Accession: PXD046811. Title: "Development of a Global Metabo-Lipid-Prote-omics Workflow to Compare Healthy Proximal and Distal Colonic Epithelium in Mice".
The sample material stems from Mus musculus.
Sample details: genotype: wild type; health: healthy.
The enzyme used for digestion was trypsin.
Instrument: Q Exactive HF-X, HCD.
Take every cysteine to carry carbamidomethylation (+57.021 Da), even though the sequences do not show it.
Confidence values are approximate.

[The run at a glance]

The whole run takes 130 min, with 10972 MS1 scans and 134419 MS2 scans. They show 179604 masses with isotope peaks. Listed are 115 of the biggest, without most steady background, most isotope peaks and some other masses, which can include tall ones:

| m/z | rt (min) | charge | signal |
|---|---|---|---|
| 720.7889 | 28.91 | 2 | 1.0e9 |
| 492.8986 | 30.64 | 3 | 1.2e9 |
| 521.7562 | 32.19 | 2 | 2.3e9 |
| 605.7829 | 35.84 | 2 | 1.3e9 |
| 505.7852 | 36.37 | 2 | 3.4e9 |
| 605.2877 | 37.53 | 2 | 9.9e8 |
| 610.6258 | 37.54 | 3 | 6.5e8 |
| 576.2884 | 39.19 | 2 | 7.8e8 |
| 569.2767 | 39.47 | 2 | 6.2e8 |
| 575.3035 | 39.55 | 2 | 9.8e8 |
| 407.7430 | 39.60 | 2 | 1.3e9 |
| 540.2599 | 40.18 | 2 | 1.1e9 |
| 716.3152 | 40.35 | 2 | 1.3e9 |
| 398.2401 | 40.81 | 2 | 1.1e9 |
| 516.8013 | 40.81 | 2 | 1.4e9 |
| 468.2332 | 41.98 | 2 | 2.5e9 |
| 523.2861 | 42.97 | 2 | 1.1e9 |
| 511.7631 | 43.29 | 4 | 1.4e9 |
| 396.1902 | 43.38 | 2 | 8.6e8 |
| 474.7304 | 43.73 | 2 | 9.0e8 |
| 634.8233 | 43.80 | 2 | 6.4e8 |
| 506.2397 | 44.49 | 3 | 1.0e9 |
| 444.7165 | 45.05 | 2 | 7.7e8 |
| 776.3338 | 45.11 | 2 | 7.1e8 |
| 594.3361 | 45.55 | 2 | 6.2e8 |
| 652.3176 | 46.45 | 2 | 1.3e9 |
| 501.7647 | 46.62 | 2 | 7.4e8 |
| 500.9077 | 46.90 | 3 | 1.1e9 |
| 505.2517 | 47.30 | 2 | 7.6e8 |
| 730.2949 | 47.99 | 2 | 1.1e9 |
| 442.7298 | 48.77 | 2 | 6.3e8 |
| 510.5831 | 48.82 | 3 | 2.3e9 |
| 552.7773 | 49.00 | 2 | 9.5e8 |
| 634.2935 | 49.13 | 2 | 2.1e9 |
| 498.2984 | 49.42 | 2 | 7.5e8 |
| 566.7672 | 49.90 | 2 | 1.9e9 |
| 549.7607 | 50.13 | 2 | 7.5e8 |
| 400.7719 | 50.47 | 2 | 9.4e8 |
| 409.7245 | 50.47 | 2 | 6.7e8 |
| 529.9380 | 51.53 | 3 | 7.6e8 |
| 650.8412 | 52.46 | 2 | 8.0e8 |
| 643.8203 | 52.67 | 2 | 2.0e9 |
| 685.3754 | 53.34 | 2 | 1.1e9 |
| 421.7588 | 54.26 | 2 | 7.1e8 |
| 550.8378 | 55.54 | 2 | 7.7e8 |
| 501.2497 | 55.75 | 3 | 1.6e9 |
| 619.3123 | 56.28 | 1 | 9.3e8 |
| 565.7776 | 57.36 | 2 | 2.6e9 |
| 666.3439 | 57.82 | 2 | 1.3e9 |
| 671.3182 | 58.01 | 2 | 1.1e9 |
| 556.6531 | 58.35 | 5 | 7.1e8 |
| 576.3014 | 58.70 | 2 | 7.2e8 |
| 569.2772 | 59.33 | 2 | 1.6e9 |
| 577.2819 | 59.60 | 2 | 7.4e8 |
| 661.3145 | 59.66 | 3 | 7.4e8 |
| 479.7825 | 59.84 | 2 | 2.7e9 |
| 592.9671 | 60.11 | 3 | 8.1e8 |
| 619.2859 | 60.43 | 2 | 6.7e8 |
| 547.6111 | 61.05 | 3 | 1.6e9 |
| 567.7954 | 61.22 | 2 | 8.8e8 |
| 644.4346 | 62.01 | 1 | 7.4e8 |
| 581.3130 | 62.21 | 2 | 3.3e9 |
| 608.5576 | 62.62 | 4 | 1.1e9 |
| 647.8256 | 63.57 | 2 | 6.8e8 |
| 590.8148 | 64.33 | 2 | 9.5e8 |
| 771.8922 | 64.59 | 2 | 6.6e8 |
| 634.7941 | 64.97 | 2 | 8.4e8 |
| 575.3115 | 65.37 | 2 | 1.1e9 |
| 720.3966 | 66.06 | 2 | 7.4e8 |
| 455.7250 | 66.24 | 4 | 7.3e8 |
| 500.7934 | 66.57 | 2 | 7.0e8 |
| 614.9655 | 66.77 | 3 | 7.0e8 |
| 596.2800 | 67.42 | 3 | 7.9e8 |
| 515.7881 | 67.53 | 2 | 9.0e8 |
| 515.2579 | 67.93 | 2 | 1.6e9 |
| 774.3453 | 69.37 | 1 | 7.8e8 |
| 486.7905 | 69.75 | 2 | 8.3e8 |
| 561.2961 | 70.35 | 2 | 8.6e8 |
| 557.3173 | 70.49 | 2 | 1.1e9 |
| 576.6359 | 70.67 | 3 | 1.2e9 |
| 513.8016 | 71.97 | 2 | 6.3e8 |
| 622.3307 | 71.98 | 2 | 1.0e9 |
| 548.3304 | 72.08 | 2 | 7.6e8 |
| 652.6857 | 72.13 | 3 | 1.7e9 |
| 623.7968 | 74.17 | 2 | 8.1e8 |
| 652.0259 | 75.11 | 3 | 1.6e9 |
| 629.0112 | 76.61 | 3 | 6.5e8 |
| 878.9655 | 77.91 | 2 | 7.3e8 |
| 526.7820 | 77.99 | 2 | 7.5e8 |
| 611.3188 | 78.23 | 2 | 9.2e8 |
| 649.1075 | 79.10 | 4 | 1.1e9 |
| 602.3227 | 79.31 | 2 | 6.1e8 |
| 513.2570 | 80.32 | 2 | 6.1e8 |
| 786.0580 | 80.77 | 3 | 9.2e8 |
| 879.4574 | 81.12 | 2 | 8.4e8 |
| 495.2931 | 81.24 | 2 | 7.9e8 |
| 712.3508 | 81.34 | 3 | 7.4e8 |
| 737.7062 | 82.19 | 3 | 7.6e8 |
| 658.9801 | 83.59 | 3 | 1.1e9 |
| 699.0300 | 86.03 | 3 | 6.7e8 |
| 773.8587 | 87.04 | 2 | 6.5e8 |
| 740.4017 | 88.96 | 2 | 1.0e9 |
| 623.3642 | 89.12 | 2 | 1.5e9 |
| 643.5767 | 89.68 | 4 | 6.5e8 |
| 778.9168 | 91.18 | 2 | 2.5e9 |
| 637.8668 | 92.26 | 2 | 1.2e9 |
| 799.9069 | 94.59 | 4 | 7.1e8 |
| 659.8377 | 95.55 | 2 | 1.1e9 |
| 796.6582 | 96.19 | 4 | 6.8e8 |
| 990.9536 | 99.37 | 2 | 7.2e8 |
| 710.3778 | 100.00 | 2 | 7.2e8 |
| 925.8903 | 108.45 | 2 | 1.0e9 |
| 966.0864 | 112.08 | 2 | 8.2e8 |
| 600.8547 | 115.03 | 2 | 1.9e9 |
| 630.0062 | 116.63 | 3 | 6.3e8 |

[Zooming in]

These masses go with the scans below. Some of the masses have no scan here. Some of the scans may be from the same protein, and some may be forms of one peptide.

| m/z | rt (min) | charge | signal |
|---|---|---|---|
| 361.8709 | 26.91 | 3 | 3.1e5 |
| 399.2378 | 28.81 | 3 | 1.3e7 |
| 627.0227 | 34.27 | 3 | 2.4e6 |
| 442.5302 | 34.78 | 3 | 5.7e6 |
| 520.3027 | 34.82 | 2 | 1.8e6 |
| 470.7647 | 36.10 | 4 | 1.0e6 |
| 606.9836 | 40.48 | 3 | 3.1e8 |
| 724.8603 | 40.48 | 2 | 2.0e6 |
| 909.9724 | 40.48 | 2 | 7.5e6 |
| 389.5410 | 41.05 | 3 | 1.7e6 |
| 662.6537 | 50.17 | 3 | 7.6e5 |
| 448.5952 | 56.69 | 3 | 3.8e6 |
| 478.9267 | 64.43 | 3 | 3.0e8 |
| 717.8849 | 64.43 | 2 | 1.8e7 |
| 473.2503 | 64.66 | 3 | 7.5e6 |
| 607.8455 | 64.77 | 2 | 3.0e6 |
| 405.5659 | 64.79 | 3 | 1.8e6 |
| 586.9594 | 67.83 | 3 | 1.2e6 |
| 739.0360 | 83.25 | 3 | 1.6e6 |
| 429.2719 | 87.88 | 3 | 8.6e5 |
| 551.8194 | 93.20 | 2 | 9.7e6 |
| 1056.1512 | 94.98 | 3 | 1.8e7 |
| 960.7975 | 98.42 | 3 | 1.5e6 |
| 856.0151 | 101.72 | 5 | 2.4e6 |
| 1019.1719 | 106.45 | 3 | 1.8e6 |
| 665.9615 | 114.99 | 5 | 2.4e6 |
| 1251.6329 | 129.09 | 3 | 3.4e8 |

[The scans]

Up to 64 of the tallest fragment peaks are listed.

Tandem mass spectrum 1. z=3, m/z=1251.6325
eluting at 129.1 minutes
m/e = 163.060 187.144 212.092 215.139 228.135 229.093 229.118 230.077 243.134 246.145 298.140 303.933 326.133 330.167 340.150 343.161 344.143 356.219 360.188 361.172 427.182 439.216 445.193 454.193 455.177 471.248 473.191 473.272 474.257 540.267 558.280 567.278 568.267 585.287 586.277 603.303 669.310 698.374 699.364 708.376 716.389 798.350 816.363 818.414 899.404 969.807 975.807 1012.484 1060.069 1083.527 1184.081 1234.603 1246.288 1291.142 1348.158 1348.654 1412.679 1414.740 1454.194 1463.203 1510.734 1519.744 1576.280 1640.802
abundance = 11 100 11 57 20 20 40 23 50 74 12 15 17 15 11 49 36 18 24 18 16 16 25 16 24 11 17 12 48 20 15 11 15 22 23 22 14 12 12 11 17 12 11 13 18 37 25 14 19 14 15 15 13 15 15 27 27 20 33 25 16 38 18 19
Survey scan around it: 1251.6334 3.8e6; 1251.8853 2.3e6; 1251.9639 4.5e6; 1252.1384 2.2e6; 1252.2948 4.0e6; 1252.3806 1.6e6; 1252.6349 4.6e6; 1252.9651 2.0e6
Match: TIDDLEETLASAKEEN(deam)VEIHQTLDQTLLELNNL - 85%; alternatively TIDDLEETLASAKEENVEIHQ(deam)TLDQTLLELNNL - 10%
These differ only in where the modification sits.
From: Isoform 2 of Tropomyosin beta chain (Tpm2, P58774-2)
Assigned peaks (first sequence): a2 187.14, b2 215.14, y2-H2O 228.14, int NN 229.09, y2-NH3 229.12, int LE 243.13, y2 246.15, b3 330.17, y3-NH3 343.16, int LLE 356.22, y3 360.19, b4-H2O 427.18, b4 445.19, int DDLE 473.19, y4 473.27, b5-H2O 540.27, b5 558.28, y5-NH3 585.29, b6-H2O 669.31, y6-NH3 698.37, b7-H2O 798.35, b7 816.36, b8-H2O 899.40, b9-H2O 1012.48, b10-H2O 1083.53, b21^2+ 1184.08, b22^2+ 1234.60, b23^2+ 1291.14, b24^2+ 1348.65, b25^2+ 1412.68, b26-H2O^2+ 1454.19, b26^2+ 1463.20, b27-H2O^2+ 1510.73, b27^2+ 1519.74, b28^2+ 1576.28, b29^2+ 1640.80

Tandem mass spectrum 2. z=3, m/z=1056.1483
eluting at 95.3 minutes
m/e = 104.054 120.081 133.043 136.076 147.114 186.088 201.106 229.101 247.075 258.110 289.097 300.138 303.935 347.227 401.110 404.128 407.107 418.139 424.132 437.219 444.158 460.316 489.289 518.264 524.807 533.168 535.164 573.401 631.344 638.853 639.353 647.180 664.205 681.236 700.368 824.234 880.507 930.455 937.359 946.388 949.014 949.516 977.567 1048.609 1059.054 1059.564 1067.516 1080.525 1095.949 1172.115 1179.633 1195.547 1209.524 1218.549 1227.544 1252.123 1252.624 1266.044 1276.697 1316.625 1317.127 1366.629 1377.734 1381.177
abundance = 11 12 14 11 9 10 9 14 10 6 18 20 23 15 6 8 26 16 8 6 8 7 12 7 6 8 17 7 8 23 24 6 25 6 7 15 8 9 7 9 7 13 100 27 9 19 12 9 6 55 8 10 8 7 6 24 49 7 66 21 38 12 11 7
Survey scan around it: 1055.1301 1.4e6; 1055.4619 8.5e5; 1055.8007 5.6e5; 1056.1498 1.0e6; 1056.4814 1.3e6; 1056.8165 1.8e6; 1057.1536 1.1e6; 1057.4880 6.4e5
Match: MDCQECPEGYRVTYTPMAPGSYLISIK - 99%
From: Filamin-A (Flna, Q8BTM8)
Assigned peaks: immonium M 104.05, immonium C(cam) 133.04, immonium Y 136.08, y1 147.11, int PM-CO 201.11, int PM 229.10, b2 247.08, int QE 258.11, int CQ 289.10, int PMA 300.14, y3 347.23, b3 407.11, int CQE 418.14, int CPEG 444.16, y4 460.32, y9^2+ 489.29, int PGSYL 518.26, y10^2+ 524.81, int DCQE 533.17, b4 535.16, y5 573.40, int PGSYLI 631.34, y12^2+ 638.85, y12^2+ 13C 639.35, b5-NH3 647.18, b5 664.21, b6 824.23, y8 880.51, b15-NH3^2+ 937.36, y17^2+ 949.01, y17^2+ 13C 949.52, y9 977.57, y10 1048.61, y19^2+ 1059.05, y19^2+ 13C 1059.56, y21^2+ 1172.12, y11 1179.63, y22^2+ 1252.12, y22^2+ 13C 1252.62, y12 1276.70, y23^2+ 1316.63, y23^2+ 13C 1317.13, y13 1377.73

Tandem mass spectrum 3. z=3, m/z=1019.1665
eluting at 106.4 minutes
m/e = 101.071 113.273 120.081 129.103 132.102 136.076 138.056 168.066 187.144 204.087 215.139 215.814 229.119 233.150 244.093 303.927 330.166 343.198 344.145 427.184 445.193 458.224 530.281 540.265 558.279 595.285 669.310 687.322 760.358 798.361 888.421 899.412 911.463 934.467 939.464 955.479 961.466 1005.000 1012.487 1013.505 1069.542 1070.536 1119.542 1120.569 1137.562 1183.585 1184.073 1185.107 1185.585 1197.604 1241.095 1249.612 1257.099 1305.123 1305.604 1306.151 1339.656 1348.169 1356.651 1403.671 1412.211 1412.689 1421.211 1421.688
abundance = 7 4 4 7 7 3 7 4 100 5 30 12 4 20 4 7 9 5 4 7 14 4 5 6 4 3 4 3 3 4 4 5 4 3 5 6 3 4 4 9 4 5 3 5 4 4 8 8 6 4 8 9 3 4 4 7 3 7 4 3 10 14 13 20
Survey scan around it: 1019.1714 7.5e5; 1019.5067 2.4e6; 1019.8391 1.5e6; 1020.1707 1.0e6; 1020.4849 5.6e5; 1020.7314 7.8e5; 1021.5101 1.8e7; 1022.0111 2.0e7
Relative to scan 1, this peptide measures about 697.40 Da lighter. Recurring here: scan 1's b2, b3, b4 and b5.
Match: TIDDLEETLASAKEENVEIHQTLDQTL - 99%
From: Isoform 2 of Tropomyosin beta chain (Tpm2, P58774-2)
Assigned peaks: immonium Q 101.07, y1 132.10, a2 187.14, b2 215.14, int ID 229.12, y2 233.15, int EN 244.09, b3 330.17, y3-H2O 343.20, int IDD 344.15, b4-H2O 427.18, b4 445.19, y4-H2O 458.22, a5 530.28, b5-H2O 540.27, b5 558.28, b6-H2O 669.31, b6 687.32, b7-H2O 798.36, b8-H2O 899.41, y16^2+ 934.47, y8 955.48, y18-NH3^2+ 1005.00, b9-H2O 1012.49, y18^2+ 1013.51, b20^2+ 1119.54, y20^2+ 1120.57, b21^2+ 1183.59, y21^2+ 1185.11, y10 1197.60, y22-NH3^2+ 1241.10, y22^2+ 1249.61, y23^2+ 1306.15, b24-NH3^2+ 1339.66, b24^2+ 1348.17, b25-NH3^2+ 1403.67, y25-NH3^2+ 1412.69, y25^2+ 1421.21

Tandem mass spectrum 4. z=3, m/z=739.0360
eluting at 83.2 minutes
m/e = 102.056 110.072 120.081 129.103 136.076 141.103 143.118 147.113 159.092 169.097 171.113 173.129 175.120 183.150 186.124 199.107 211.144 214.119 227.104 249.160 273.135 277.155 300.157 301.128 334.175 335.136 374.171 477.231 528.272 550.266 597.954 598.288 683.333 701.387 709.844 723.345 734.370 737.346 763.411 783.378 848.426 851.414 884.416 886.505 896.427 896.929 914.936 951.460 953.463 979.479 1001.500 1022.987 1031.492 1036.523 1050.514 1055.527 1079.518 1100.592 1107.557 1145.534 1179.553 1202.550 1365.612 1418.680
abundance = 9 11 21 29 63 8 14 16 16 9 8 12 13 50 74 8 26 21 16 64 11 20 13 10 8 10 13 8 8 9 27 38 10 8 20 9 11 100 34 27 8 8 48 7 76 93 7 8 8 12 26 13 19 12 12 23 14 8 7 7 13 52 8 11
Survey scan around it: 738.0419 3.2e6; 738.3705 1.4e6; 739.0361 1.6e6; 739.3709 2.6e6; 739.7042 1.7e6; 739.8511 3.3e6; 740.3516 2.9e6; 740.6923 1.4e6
Match: NVPLPEFPEHPFQEEHLR - 90%
From: Insulin-degrading enzyme (Ide, Q9JHR7)
Assigned peaks: immonium E 102.06, immonium H 110.07, immonium F 120.08, y1 175.12, a2 186.12, b2 214.12, int PEF 374.17, y8^2+ 528.27, y11^2+ 709.84, y12^2+ 783.38, y14^2+ 896.43, y14^2+ 13C 896.93, y16^2+ 1001.50, y8 1055.53, y11 1418.68

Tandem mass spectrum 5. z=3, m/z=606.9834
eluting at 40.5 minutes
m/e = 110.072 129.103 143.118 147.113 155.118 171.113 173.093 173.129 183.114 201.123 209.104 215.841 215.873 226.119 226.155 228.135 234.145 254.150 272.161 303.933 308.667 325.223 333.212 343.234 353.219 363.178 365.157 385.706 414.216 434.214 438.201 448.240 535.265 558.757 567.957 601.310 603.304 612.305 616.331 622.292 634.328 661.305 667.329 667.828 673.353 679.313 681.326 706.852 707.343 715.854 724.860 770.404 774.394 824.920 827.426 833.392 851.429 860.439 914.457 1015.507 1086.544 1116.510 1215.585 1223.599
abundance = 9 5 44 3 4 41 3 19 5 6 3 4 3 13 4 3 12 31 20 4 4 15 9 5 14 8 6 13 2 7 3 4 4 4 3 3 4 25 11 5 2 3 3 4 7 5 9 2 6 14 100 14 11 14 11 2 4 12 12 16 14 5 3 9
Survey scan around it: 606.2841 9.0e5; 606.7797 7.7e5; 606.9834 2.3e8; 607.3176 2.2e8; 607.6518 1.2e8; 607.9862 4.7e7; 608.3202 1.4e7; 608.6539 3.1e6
Match: VATVPQHATSGPGPADVSK - 99%
From: Filamin-A (Flna, Q8BTM8)
Assigned peaks: immonium H 110.07, y1-H2O 129.10, a2 143.12, y1 147.11, b2 171.11, int AT 173.09, int TV-CO 173.13, int TV-H2O 183.11, int TV 201.12, int HA 209.10, int PQ 226.12, y2 234.15, b3-H2O 254.15, b3 272.16, y6^2+ 308.67, y3 333.21, b4-H2O 353.22, int PQH 363.18, y8^2+ 385.71, y9^2+ 414.22, int PQHA 434.21, int PGPAD 438.20, y4 448.24, y12-NH3^2+ 535.27, precursor-NH3^3+ 601.31, y13-H2O^2+ 603.30, y13^2+ 612.31, y6 616.33, int PQHATS 622.29, y14-H2O^2+ 667.33, y14-H2O^2+ 13C 667.83, y7 673.35, y15-H2O^2+ 715.85, y15^2+ 724.86, y8 770.40, y16^2+ 774.39, y17^2+ 824.92, y9 827.43, y18-H2O^2+ 851.43, y18^2+ 860.44, y10 914.46, y11 1015.51, y12 1086.54, y13 1223.60

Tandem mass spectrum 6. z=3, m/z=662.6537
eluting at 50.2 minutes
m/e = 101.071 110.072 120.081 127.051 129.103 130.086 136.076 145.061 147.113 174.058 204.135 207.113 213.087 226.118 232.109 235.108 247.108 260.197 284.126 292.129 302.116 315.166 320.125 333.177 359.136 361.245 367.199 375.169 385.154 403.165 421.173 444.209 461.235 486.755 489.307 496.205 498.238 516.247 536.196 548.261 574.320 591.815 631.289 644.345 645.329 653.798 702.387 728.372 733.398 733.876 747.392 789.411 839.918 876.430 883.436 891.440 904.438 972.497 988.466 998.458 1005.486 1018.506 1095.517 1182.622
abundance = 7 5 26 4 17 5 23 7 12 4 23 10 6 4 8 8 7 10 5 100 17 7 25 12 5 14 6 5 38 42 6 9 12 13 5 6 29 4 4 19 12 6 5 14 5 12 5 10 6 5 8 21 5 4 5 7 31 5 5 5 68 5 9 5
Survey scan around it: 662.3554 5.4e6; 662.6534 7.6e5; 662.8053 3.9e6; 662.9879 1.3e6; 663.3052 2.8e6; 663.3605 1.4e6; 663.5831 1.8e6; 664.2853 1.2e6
Match: AYVKEHYPN(deam)GVCTVYGK - 98%
From: F-actin-capping protein subunit alpha-2 (Capza2, P47754)
Assigned peaks: immonium H 110.07, y1-H2O 129.10, y1-NH3 130.09, immonium Y 136.08, y1 147.11, y2 204.14, a2 207.11, b2 235.11, y3 367.20, y10^2+ 548.26, b6 728.37, y15^2+ 876.43, y8 883.44, b7 891.44, y9 998.46, y10 1095.52

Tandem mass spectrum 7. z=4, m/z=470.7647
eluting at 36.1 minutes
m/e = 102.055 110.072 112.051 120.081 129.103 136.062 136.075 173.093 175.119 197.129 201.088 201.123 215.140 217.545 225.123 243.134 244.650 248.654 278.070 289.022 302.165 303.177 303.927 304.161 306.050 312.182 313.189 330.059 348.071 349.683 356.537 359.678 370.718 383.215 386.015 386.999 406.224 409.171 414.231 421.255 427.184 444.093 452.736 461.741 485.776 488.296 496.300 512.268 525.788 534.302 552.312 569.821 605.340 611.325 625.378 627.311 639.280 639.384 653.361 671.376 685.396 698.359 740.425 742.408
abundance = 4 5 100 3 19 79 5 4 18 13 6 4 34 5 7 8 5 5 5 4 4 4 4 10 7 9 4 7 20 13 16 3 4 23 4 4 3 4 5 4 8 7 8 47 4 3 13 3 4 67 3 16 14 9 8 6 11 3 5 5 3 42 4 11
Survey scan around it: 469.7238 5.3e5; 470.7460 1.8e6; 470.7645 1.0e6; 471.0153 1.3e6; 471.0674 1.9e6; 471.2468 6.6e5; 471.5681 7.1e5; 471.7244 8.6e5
Match: KPLGSSTAAPQ(deam)RPIATQR - 85%
From: Microtubule-associated protein RP/EB family member 1 (Mapre1, Q61166)
Assigned peaks: y1 175.12, y2 303.18, y9^3+ 356.54, y7^2+ 421.26, y8^2+ 485.78, y9-NH3^2+ 525.79, y9^2+ 534.30, b6-H2O 552.31, y10^2+ 569.82, y11^2+ 605.34, b7-H2O 653.36, b7 671.38, y6 685.40, b8 742.41

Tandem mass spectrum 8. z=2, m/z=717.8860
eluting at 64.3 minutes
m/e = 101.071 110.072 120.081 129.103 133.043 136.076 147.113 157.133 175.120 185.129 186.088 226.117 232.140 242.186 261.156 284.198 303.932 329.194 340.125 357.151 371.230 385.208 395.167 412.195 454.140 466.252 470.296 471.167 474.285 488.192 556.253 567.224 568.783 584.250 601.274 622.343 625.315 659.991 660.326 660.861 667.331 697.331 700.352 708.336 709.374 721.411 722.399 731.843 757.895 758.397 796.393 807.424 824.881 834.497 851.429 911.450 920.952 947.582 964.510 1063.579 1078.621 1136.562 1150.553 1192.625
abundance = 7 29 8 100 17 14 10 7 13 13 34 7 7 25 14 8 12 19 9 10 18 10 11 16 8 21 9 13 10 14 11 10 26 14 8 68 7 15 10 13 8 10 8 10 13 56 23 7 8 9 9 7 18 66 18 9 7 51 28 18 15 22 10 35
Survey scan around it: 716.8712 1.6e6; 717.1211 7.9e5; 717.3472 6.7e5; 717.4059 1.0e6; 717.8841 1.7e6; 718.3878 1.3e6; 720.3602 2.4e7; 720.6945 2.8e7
Match: AGNNMLLVGVHGPR - 99%
From: Filamin-A (Flna, Q8BTM8)
Assigned peaks: a2 101.07, immonium H 110.07, y1 175.12, y3 329.19, b4-NH3 340.13, b4 357.15, y4 466.25, b5-NH3 471.17, b5 488.19, b6-NH3 584.25, b6 601.27, y6 622.34, b7-NH3 697.33, precursor-NH3^2+ 709.37, y7 721.41, y8 834.50, y9 947.58, y10 1078.62

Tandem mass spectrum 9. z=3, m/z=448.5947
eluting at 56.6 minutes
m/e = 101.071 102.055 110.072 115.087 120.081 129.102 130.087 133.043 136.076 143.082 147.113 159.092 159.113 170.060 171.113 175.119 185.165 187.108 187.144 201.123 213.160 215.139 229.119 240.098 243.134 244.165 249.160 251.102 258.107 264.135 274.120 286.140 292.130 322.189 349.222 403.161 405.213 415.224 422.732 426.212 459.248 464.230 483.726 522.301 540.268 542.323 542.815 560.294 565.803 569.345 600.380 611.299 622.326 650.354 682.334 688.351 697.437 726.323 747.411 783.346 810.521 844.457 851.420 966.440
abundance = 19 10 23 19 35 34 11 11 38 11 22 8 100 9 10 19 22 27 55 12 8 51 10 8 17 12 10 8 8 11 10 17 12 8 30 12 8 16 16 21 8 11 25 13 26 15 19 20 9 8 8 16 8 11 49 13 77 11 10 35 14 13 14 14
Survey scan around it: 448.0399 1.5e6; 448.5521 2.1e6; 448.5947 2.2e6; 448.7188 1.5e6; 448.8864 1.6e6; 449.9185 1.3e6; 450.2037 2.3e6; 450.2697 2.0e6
Match: LEQYLPSRPLK - 99%
From: Choline/ethanolamine kinase (Chkb, O55229)
Assigned peaks: immonium Q 101.07, immonium E 102.06, y1-H2O 129.10, y1-NH3 130.09, immonium Y 136.08, y1 147.11, a2 215.14, b2 243.13, y6^2+ 349.22, int QYL 405.21, y9-H2O^2+ 542.32, y9-NH3^2+ 542.82, y5 600.38, y6 697.44, y7 810.52
Probable co-eluting peptide: IGDFGMTR, 2+, precursor 448.72. Ions: b2 171.11, y1 175.12, b3 286.14, y4 464.23, y5 611.30, y6 726.32, y7 783.35

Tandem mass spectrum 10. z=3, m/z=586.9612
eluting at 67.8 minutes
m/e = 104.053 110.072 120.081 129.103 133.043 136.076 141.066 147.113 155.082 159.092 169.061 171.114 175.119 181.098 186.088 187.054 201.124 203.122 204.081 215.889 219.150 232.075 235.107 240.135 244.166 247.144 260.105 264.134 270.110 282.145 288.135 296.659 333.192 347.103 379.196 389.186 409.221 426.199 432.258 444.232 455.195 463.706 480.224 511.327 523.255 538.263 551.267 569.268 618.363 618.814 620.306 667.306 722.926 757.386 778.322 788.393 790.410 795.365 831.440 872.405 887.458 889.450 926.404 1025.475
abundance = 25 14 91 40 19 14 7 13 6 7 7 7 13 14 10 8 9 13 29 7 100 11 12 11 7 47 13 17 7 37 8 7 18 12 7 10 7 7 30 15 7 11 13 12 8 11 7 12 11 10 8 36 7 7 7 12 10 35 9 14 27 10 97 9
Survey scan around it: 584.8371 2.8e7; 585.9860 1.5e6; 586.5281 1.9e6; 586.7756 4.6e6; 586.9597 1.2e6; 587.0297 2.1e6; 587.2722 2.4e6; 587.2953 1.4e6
Match: (pyro)-QKEGPPPAVDGMHVWK - 99%
From: Prenylcysteine oxidase 1 (Pcyox1, Q9CQF9)
Assigned peaks: immonium M 104.05, immonium H 110.07, y1-H2O 129.10, y1 147.11, immonium W 159.09, b2 240.14, y2 333.19, y6^2+ 379.20, b4 426.20, y3 432.26, b9^2+ 444.23, b5 523.26, y11^2+ 618.81, b6 620.31, y6 757.39, b8 788.39, y7 872.41, b9 887.46, y9-NH3 1025.48
Probable co-eluting peptide: FVMQEEFSR, 2+, precursor 586.77. Ions: y1 175.12, b2 247.14, y3 409.22, y4 538.26, y5 667.31, y6 795.37, y7 926.40

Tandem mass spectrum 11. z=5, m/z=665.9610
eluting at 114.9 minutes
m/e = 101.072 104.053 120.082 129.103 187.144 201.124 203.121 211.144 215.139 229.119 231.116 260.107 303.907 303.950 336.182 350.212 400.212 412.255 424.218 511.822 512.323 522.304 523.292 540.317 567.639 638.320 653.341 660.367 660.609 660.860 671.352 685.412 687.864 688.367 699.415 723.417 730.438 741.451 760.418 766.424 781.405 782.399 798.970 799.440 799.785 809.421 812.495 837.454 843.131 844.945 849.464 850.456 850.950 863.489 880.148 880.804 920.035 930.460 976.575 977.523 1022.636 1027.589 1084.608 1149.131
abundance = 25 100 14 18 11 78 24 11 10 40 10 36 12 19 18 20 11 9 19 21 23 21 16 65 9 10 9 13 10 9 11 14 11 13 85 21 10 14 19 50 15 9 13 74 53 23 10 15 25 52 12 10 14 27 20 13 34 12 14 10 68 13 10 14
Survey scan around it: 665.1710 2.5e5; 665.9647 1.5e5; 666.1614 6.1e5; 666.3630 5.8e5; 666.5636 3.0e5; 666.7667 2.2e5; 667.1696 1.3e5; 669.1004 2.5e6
Match: QAALGVMQMVEDTLIEHAHTKPLLPSQLVR - 90%
From: Insulin-degrading enzyme (Ide, Q9JHR7)
Assigned peaks: a1 101.07, immonium M 104.05, int TL-CO 187.14, int VE-CO 201.12, int VM-CO 203.12, int PL 211.14, int TL 215.14, int VE 229.12, int VM 231.12, int MQ 260.11, y6^2+ 350.21, b5-NH3 424.22, y9^2+ 511.82, a6 512.32, b6-H2O 522.30, b6-NH3 523.29, b6 540.32, b7-H2O 653.34, b7 671.35, y6 699.42, y19^3+ 723.42, y13^2+ 730.44, y20^3+ 766.42, b8-H2O 781.41, b8-NH3 782.40, y14^2+ 798.97, y21^3+ 799.44, y7 812.50, y22^3+ 843.13, y15^2+ 863.49, y16^2+ 920.04, b9 930.46, y17^2+ 976.58, y9 1022.64, y19^2+ 1084.61, y20^2+ 1149.13

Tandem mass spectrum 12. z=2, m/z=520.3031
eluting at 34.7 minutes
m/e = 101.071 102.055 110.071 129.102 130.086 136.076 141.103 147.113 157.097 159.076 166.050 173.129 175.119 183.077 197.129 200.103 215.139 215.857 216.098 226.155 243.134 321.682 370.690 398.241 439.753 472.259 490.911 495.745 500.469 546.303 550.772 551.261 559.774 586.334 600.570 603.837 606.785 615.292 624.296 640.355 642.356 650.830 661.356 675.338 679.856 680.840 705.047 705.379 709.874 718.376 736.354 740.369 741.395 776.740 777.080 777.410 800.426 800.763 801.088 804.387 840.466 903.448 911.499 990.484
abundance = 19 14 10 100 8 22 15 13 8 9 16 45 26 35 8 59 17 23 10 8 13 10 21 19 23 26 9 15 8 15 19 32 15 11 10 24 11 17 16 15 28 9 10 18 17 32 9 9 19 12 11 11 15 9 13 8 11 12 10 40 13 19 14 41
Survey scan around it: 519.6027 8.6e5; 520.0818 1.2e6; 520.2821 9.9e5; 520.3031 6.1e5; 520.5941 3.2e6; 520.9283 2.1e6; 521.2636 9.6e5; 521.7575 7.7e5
Match: KAVTPAPPMK - 90%
From: NADH dehydrogenase [ubiquinone] 1 alpha subcomplex subunit 7 (Ndufa7, Q9Z1P6)
Assigned peaks: y1-H2O 129.10, y1-NH3 130.09, y1 147.11, y4 472.26, y6 640.36, y7 741.40, y8 840.47, y9 911.50
Probable co-eluting peptide: AQLEQSVEENKER, 3+, precursor 520.59. Ions: y1 175.12, b2 200.10, y4 546.30, y5 675.34, y6 804.39, y7 903.45, y8 990.48

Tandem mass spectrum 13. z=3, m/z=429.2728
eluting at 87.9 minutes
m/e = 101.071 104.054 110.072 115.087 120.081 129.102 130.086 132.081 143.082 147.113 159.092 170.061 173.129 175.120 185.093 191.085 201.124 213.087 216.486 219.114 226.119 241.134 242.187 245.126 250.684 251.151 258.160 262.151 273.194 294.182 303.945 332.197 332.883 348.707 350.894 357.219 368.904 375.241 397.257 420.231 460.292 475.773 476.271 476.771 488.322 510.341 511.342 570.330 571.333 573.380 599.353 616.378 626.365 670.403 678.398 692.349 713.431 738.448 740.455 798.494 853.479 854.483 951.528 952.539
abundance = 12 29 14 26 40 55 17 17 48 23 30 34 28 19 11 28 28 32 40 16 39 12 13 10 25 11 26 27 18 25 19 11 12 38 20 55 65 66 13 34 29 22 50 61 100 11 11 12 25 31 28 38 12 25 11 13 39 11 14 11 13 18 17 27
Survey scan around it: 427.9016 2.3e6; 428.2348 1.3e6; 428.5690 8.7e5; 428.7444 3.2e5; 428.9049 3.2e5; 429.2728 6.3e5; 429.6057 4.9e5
Match: LKAFIPQLLSR - 99%
From: Insulin-degrading enzyme (Ide, Q9JHR7)
Assigned peaks: immonium Q 101.07, immonium F 120.08, y1 175.12, b2 242.19, y2-NH3 245.13, y2 262.15, int AFI 332.20, y6-NH3^2+ 348.71, y6^2+ 357.22, y3 375.24, b4 460.29, y4 488.32, b5 573.38, y5-NH3 599.35, y5 616.38, y6 713.43, b7 798.49

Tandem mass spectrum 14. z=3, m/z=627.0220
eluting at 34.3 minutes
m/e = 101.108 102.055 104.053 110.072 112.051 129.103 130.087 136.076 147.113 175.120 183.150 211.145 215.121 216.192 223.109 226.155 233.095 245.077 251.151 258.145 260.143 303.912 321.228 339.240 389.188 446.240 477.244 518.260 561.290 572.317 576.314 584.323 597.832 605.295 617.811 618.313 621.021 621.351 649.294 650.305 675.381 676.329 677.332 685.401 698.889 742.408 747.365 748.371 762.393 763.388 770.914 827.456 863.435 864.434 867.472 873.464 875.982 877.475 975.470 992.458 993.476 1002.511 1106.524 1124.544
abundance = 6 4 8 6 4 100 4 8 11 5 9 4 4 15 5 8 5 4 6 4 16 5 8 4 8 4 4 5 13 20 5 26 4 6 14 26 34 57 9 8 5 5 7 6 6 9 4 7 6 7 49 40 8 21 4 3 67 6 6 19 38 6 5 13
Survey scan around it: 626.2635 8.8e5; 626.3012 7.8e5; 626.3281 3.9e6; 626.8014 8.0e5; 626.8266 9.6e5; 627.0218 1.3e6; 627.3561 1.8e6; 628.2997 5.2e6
Relative to scan 7, this peptide measures about 0.99 Da lighter. Recurring here: scan 7's b8, y1 and y6.
Match: KPLGSSTAAPQRPIATQR - 90%
From: Microtubule-associated protein RP/EB family member 1 (Mapre1, Q61166)
Assigned peaks: a1 101.11, y1 175.12, b2 226.16, int LGS 258.15, b3-H2O 321.23, b3 339.24, y17^3+ 584.32, b12^2+ 597.83, precursor-H2O^3+ 621.02, precursor-NH3^3+ 621.35, y6 685.40, y13^2+ 698.89, b8 742.41, y15-NH3^2+ 762.39, y15^2+ 770.91, y16^2+ 827.46, y17-NH3^2+ 867.47, y17^2+ 875.98

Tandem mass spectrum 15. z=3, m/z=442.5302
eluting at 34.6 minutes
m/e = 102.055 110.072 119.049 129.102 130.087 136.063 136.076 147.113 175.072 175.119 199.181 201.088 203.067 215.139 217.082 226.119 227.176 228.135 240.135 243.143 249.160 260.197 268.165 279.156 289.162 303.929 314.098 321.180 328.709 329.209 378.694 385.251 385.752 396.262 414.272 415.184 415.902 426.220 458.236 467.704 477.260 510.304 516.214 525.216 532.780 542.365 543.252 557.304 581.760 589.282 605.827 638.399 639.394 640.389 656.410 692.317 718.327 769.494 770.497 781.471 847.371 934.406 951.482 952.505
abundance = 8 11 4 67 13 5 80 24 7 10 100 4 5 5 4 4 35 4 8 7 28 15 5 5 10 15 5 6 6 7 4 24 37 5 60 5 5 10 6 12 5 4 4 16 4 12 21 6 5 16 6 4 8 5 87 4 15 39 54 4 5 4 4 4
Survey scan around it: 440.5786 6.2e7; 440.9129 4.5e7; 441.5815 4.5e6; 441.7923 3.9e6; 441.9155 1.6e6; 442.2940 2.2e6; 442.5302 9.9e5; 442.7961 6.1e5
Match: YLDSEEYHNR - 99%
From: Small ribosomal subunit protein mS40 (Mrps18b, Q99N84)
Assigned peaks: immonium E 102.06, immonium H 110.07, immonium Y 136.08, y1 175.12, a2 249.16, y2 289.16, y6-H2O^2+ 415.18, y3 426.22, y7^2+ 467.70, y8-H2O^2+ 516.21, y8^2+ 525.22, y9^2+ 581.76, y4 589.28, y5 718.33, y6 847.37, y7 934.41
Probable co-eluting peptide: LLNKPGLK, 2+, precursor 441.79. Ions: y1 147.11, b2 227.18, y2 260.20, y4 414.27, y5 542.37, y6 656.41, y7 769.49

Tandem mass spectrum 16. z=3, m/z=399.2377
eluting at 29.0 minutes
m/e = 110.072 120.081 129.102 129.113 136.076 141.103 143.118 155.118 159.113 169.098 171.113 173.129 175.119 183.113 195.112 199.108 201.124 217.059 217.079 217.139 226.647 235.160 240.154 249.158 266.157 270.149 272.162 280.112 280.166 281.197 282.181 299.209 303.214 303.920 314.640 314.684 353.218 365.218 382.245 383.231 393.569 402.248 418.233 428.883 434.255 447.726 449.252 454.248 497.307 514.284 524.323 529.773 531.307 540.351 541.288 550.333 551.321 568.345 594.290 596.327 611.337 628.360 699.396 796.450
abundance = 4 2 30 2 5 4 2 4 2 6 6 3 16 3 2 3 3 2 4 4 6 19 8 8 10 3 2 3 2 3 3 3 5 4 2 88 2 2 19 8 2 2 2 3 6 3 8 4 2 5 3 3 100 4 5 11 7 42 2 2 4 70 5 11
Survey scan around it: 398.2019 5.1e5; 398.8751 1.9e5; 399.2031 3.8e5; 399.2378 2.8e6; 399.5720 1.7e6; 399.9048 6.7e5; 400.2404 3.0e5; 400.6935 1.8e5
Against scan 12, this peptide measures about 156.10 Da heavier. Moved by the same mass: that scan's y1 to 303.21 (y2 here), y4 to 628.36 (y5 here), y6 to 796.45 (y7 here).
Match: KAVTPAPPMKR - 99%
From: NADH dehydrogenase [ubiquinone] 1 alpha subcomplex subunit 7 (Ndufa7, Q9Z1P6)
Assigned peaks: immonium R 129.11, b3-H2O^2+ 141.10, int AV-CO 143.12, int PA 169.10, int AV 171.11, int VT-CO 173.13, y1 175.12, b2-NH3 183.11, int PP 195.11, int TP 199.11, int VT 201.12, b5-H2O^2+ 240.15, b5^2+ 249.16, y4^2+ 266.16, int AVT 272.16, b3-H2O 281.20, b3-NH3 282.18, b3 299.21, y2 303.21, y5^2+ 314.68, b4-H2O 382.25, b4-NH3 383.23, y3 434.26, y8^2+ 449.25, int PPMK 454.25, b5 497.31, y4-NH3 514.28, y4 531.31, a6 540.35, b6-H2O 550.33, b6-NH3 551.32, b6 568.35, y5-NH3 611.34, y5 628.36, y6 699.40, y7 796.45

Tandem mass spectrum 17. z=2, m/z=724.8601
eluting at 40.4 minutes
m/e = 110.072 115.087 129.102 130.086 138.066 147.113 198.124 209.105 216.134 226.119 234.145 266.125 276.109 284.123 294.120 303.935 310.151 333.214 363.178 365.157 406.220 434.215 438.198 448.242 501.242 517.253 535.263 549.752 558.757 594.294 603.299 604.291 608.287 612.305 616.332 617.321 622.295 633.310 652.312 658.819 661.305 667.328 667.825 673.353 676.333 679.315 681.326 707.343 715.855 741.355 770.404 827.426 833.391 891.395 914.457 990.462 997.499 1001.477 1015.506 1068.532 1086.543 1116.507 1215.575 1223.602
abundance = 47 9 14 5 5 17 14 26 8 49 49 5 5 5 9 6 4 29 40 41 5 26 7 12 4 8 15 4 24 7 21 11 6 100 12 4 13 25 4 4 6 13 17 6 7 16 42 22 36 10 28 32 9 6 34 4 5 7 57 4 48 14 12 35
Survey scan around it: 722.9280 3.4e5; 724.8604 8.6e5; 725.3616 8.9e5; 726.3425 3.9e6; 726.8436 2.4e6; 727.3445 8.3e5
Against scan 5, the neutral mass is about 370.22 Da lighter. The two peak together, so the shorter may have broken off the longer in the ion source. Recurring here: that scan's y7, y8, y9, y10, y11, y12, y13 and y13^2+.
Match: PQHATSGPGPADVSK - 99%
From: Filamin-A (Flna, Q8BTM8)
Assigned peaks: immonium H 110.07, y1-H2O 129.10, y1-NH3 130.09, y1 147.11, a2 198.12, int HA 209.11, y2-H2O 216.13, b2 226.12, y2 234.15, int QH 266.13, int PAD 284.12, int HAT 310.15, y3 333.21, b3 363.18, a4 406.22, b4 434.22, int PGPAD 438.20, y4 448.24, b11^2+ 501.24, b5-H2O 517.25, b5 535.26, b12-H2O^2+ 549.75, b12^2+ 558.76, y13-H2O^2+ 603.30, b13^2+ 608.29, y13^2+ 612.31, y6 616.33, b6 622.30, b7-H2O 661.31, y14-H2O^2+ 667.33, y14-NH3^2+ 667.83, y7 673.35, y14^2+ 676.33, b7 679.32, precursor-H2O^2+ 715.86, y8 770.40, y9 827.43, b9 833.39, y10 914.46, y11-H2O 997.50, b11 1001.48, y11 1015.51, y12-H2O 1068.53, y12 1086.54, b12 1116.51, b13 1215.58, y13 1223.60

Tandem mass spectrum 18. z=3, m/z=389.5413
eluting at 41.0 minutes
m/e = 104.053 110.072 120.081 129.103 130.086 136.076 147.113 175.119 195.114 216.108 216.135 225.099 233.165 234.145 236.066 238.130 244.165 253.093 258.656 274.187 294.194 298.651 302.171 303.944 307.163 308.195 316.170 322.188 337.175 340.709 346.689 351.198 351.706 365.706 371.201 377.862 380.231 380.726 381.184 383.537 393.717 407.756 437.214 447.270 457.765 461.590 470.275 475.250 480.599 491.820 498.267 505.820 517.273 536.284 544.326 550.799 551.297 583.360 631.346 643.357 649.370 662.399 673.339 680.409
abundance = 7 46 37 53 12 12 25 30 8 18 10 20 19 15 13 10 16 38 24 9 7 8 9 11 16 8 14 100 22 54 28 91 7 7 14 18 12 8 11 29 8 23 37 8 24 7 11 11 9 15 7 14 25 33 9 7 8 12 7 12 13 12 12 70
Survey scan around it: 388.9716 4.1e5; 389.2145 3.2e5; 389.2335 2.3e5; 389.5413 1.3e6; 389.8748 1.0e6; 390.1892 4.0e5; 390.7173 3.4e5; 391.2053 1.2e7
Match: DHKLHVDFR - 99%
From: Small ribosomal subunit protein mS40 (Mrps18b, Q99N84)
Assigned peaks: immonium H 110.07, immonium F 120.08, y1 175.12, a2 225.10, b2 253.09, b5-H2O^2+ 307.16, b5^2+ 316.17, y2 322.19, y5^2+ 337.18, y8^3+ 351.20, b6^2+ 365.71, b3 381.18, precursor-H2O^3+ 383.54, y6^2+ 393.72, y3 437.21, y7^2+ 457.77, y4 536.28, y5 673.34

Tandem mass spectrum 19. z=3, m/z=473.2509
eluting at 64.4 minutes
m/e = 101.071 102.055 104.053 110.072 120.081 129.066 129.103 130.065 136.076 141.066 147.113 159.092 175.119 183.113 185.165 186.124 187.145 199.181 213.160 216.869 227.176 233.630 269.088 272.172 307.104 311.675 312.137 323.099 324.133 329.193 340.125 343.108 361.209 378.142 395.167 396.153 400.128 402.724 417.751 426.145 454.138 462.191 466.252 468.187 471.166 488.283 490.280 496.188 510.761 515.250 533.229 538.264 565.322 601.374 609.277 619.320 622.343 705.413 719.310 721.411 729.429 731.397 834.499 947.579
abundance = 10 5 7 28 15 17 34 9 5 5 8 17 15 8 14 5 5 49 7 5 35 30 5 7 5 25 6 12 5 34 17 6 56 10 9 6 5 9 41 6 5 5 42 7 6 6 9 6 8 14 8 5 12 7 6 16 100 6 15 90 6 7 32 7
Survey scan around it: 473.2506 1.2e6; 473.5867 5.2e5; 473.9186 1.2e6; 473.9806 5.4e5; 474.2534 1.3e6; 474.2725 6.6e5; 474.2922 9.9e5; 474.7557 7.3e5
Match: AGN(-nh3)NMLLVGVHGPR - 35%; alternatively AGNN(-nh3)MLLVGVHGPR - 35%
These differ only in where the modification sits.
From: Filamin-A (Flna, Q8BTM8), if the peptide is right
Assigned peaks (first sequence): a2 101.07, immonium M 104.05, immonium H 110.07, b2 129.07, y1 175.12, int LV-CO 185.17, int LL-CO 199.18, int LV 213.16, int LL 227.18, y4^2+ 233.63, int GN(-nh3)N 269.09, y2 272.17, y6^2+ 311.68, b4-NH3 323.10, y3 329.19, b4 340.13, int N(-nh3)NM 343.11, y7^2+ 361.21, int GN(-nh3)NM 400.13, y8^2+ 417.75, b5-NH3 454.14, y4 466.25, b5 471.17, y5 565.32, y6 622.34, y7 721.41, y8 834.50, y9 947.58

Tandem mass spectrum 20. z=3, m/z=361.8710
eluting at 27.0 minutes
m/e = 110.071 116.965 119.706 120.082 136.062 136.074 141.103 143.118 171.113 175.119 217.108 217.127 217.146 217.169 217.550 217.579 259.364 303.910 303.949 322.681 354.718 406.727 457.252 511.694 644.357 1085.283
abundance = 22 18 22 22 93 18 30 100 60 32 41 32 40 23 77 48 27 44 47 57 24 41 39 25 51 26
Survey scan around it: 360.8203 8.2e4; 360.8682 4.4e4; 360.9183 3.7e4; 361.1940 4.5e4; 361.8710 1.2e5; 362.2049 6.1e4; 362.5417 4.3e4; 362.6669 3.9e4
Match: AVTPAPPM(ox)KR - 90%
From: NADH dehydrogenase [ubiquinone] 1 alpha subcomplex subunit 7 (Ndufa7, Q9Z1P6)
Assigned peaks: a2 143.12, b2 171.11, y1 175.12, y5^2+ 322.68, y7^2+ 406.73, y8^2+ 457.25, y5 644.36

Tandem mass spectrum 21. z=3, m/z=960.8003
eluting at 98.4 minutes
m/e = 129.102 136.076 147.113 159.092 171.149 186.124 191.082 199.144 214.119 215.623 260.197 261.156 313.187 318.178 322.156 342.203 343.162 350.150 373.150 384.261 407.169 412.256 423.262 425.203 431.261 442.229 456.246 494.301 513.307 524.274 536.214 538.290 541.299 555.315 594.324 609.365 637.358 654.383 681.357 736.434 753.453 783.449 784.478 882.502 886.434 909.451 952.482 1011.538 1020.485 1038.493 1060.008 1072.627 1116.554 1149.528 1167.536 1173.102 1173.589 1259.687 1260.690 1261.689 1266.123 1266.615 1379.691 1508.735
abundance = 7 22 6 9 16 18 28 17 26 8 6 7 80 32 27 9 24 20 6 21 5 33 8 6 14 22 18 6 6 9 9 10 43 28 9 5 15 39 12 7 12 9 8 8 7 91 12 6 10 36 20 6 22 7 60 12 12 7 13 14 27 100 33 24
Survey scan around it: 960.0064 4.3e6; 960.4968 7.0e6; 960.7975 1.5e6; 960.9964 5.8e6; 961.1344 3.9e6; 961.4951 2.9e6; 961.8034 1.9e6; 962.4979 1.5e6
Match: YWGEIISQQYNYDRDNIEVAYLK - 90%
From: Insulin-degrading enzyme (Ide, Q9JHR7)
Assigned peaks: y1-H2O 129.10, immonium Y 136.08, y1 147.11, immonium W 159.09, y2 260.20, a2 322.16, b2 350.15, b3 407.17, y3 423.26, y4 494.30, y9-NH3^2+ 524.27, b4 536.21, y17^2+ 1060.01, y18^2+ 1116.55, y19^2+ 1173.10, y21^2+ 1266.12
Probable co-eluting peptide: VVNVEIVEEPMSYIGGGK, 2+, precursor 960.50. Ions: b2 199.14, y3 261.16, b3 313.19, y4 318.18, b4 412.26, y5 431.26, b5 541.30, y6 594.32, b6 654.38, y7 681.36, b7 753.45, y9 909.45, b9 1011.54, y10 1038.49, y11 1167.54, y13 1379.69, y14 1508.74

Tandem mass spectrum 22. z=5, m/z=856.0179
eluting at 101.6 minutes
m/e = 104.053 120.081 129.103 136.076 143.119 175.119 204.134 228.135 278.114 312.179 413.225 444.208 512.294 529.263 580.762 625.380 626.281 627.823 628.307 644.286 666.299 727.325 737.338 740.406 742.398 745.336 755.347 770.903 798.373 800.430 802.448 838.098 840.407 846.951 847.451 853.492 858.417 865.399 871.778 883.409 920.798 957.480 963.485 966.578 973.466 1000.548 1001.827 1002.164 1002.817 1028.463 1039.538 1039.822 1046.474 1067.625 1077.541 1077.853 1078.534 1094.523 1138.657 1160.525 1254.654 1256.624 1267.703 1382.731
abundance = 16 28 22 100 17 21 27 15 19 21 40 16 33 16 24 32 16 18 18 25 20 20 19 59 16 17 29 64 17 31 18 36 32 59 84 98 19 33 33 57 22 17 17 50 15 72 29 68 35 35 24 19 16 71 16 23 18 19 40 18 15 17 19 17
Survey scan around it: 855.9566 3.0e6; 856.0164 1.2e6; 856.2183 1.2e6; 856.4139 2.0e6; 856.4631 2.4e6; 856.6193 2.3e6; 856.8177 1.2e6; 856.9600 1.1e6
Match: EGAAHAFAQYNLDQFTPVKIEGYEDQVLITEHGDLGN(deam)GK - 80%
From: F-actin-capping protein subunit alpha-2 (Capza2, P47754), if the peptide is right
Assigned peaks: immonium F 120.08, y1-H2O 129.10, immonium Y 136.08, y2 204.13, b11^2+ 580.76, y12^2+ 627.82, b12-H2O^2+ 628.31, y7-NH3 644.29, b7-H2O 666.30, b8-H2O 737.34, b8 755.35, y8 798.37, y23^3+ 838.10, b9-H2O 865.40, y24^3+ 871.78, b9 883.41, y25^3+ 920.80, y26^3+ 963.49, y18^2+ 973.47, y27^3+ 1001.83, y27^3+ 13C 1002.16, y10 1028.46, y28^3+ 1039.54, b10 1046.47, y29^3+ 1077.54, y20^2+ 1094.52, b11 1160.53, y12 1254.65, y23^2+ 1256.62

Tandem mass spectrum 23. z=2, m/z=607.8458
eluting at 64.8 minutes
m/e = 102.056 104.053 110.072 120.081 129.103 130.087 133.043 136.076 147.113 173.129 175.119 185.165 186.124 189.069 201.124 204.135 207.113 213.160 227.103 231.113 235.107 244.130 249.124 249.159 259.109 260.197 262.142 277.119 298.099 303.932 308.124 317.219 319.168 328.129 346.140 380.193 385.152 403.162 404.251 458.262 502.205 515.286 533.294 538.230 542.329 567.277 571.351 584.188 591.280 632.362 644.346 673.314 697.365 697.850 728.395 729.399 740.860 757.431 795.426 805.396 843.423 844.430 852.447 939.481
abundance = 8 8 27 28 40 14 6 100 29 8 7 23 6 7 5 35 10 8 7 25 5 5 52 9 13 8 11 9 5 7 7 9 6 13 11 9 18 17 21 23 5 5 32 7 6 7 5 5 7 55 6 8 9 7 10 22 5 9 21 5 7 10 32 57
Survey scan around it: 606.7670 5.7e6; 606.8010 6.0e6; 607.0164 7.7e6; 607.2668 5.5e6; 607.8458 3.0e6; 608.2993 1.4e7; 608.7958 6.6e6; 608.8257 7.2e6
Match: MGVDKIIPVDK - 99%
From: Microtubule-associated protein RP/EB family member 1 (Mapre1, Q61166)
Assigned peaks: immonium M 104.05, y1-H2O 129.10, y1-NH3 130.09, y1 147.11, b2 189.07, y2-H2O 244.13, y2 262.14, b4-H2O 385.15, b4 403.16, y4 458.26, y10^2+ 542.33, y5 571.35, b6 644.35, b7 757.43
Probable co-eluting peptide: EFSGYVESGLK, 2+, precursor 608.30. Ions: y2 260.20, b2 277.12, y3 317.22, y4 404.25, y5 533.29, y6 632.36, y7 795.43, y8 852.45, y9 939.48

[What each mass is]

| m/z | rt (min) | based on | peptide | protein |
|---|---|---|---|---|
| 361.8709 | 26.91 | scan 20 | AVTPAPPM(ox)KR | Ndufa7 |
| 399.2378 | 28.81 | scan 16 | KAVTPAPPMKR | Ndufa7 |
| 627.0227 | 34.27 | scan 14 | KPLGSSTAAPQRPIATQR | Mapre1 |
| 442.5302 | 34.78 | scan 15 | YLDSEEYHNR | Mrps18b |
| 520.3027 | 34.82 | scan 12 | KAVTPAPPMK | Ndufa7 |
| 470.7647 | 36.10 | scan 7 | KPLGSSTAAPQ(deam)RPIATQR | Mapre1 |
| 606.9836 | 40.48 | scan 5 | VATVPQHATSGPGPADVSK | Flna |
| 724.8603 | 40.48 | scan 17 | PQHATSGPGPADVSK | Flna |
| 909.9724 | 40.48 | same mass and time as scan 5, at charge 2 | VATVPQHATSGPGPADVSK | Flna |
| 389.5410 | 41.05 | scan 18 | DHKLHVDFR | Mrps18b |
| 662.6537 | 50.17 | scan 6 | AYVKEHYPN(deam)GVCTVYGK | Capza2 |
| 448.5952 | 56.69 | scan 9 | LEQYLPSRPLK | Chkb |
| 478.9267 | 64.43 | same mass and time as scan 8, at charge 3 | AGNNMLLVGVHGPR | Flna |
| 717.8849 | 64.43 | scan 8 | AGNNMLLVGVHGPR | Flna |
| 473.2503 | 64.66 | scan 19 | AGN(-nh3)NMLLVGVHGPR (only a guess) | Flna, if the peptide is right |
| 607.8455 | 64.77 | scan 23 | MGVDKIIPVDK | Mapre1 |
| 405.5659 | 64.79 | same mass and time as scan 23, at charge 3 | MGVDKIIPVDK | Mapre1 |
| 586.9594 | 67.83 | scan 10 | (pyro)-QKEGPPPAVDGMHVWK | Pcyox1 |
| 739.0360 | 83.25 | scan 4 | NVPLPEFPEHPFQEEHLR | Ide |
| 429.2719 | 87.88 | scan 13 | LKAFIPQLLSR | Ide |
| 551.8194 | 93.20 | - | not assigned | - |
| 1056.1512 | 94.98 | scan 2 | MDCQECPEGYRVTYTPMAPGSYLISIK | Flna |
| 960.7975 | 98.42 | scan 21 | YWGEIISQQYNYDRDNIEVAYLK | Ide |
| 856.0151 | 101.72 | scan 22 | EGAAHAFAQYNLDQFTPVKIEGYEDQVLITEHGDLGN(deam)GK (uncertain) | Capza2, if the peptide is right |
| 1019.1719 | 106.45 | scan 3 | TIDDLEETLASAKEENVEIHQTLDQTL | Tpm2 |
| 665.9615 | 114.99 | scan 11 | QAALGVMQMVEDTLIEHAHTKPLLPSQLVR | Ide |
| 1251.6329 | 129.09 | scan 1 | TIDDLEETLASAKEEN(deam)VEIHQTLDQTLLELNNL (site uncertain) | Tpm2 |

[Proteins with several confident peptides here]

- Scans 1 and 3: 2 peptides of Isoform 2 of Tropomyosin beta chain (Tpm2, P58774-2). These scans cover residues 252-284 of its 284 residues.
- Scans 2, 5, 8 and 17: 4 peptides of Filamin-A (Flna, Q8BTM8). These scans cover residues 2474-2500, 2541-2559 and 2585-2598 of its 2647 residues. Scan 19 may belong here too.
- Scans 4, 11, 13 and 21: 4 peptides of Insulin-degrading enzyme (Ide, Q9JHR7). These scans cover residues 282-299, 712-722, 736-765 and 907-929 of its 1019 residues.
- Scans 7, 14 and 23: 2 peptides of Microtubule-associated protein RP/EB family member 1 (Mapre1, Q61166). These scans cover residues 85-95 and 151-168 of its 268 residues.
- Scans 12, 16 and 20: 3 peptides of NADH dehydrogenase [ubiquinone] 1 alpha subcomplex subunit 7 (Ndufa7, Q9Z1P6). These scans cover residues 93-103 of its 113 residues.
- Scans 15 and 18: 2 peptides of Small ribosomal subunit protein mS40 (Mrps18b, Q99N84). These scans cover residues 56-65 and 108-116 of its 254 residues.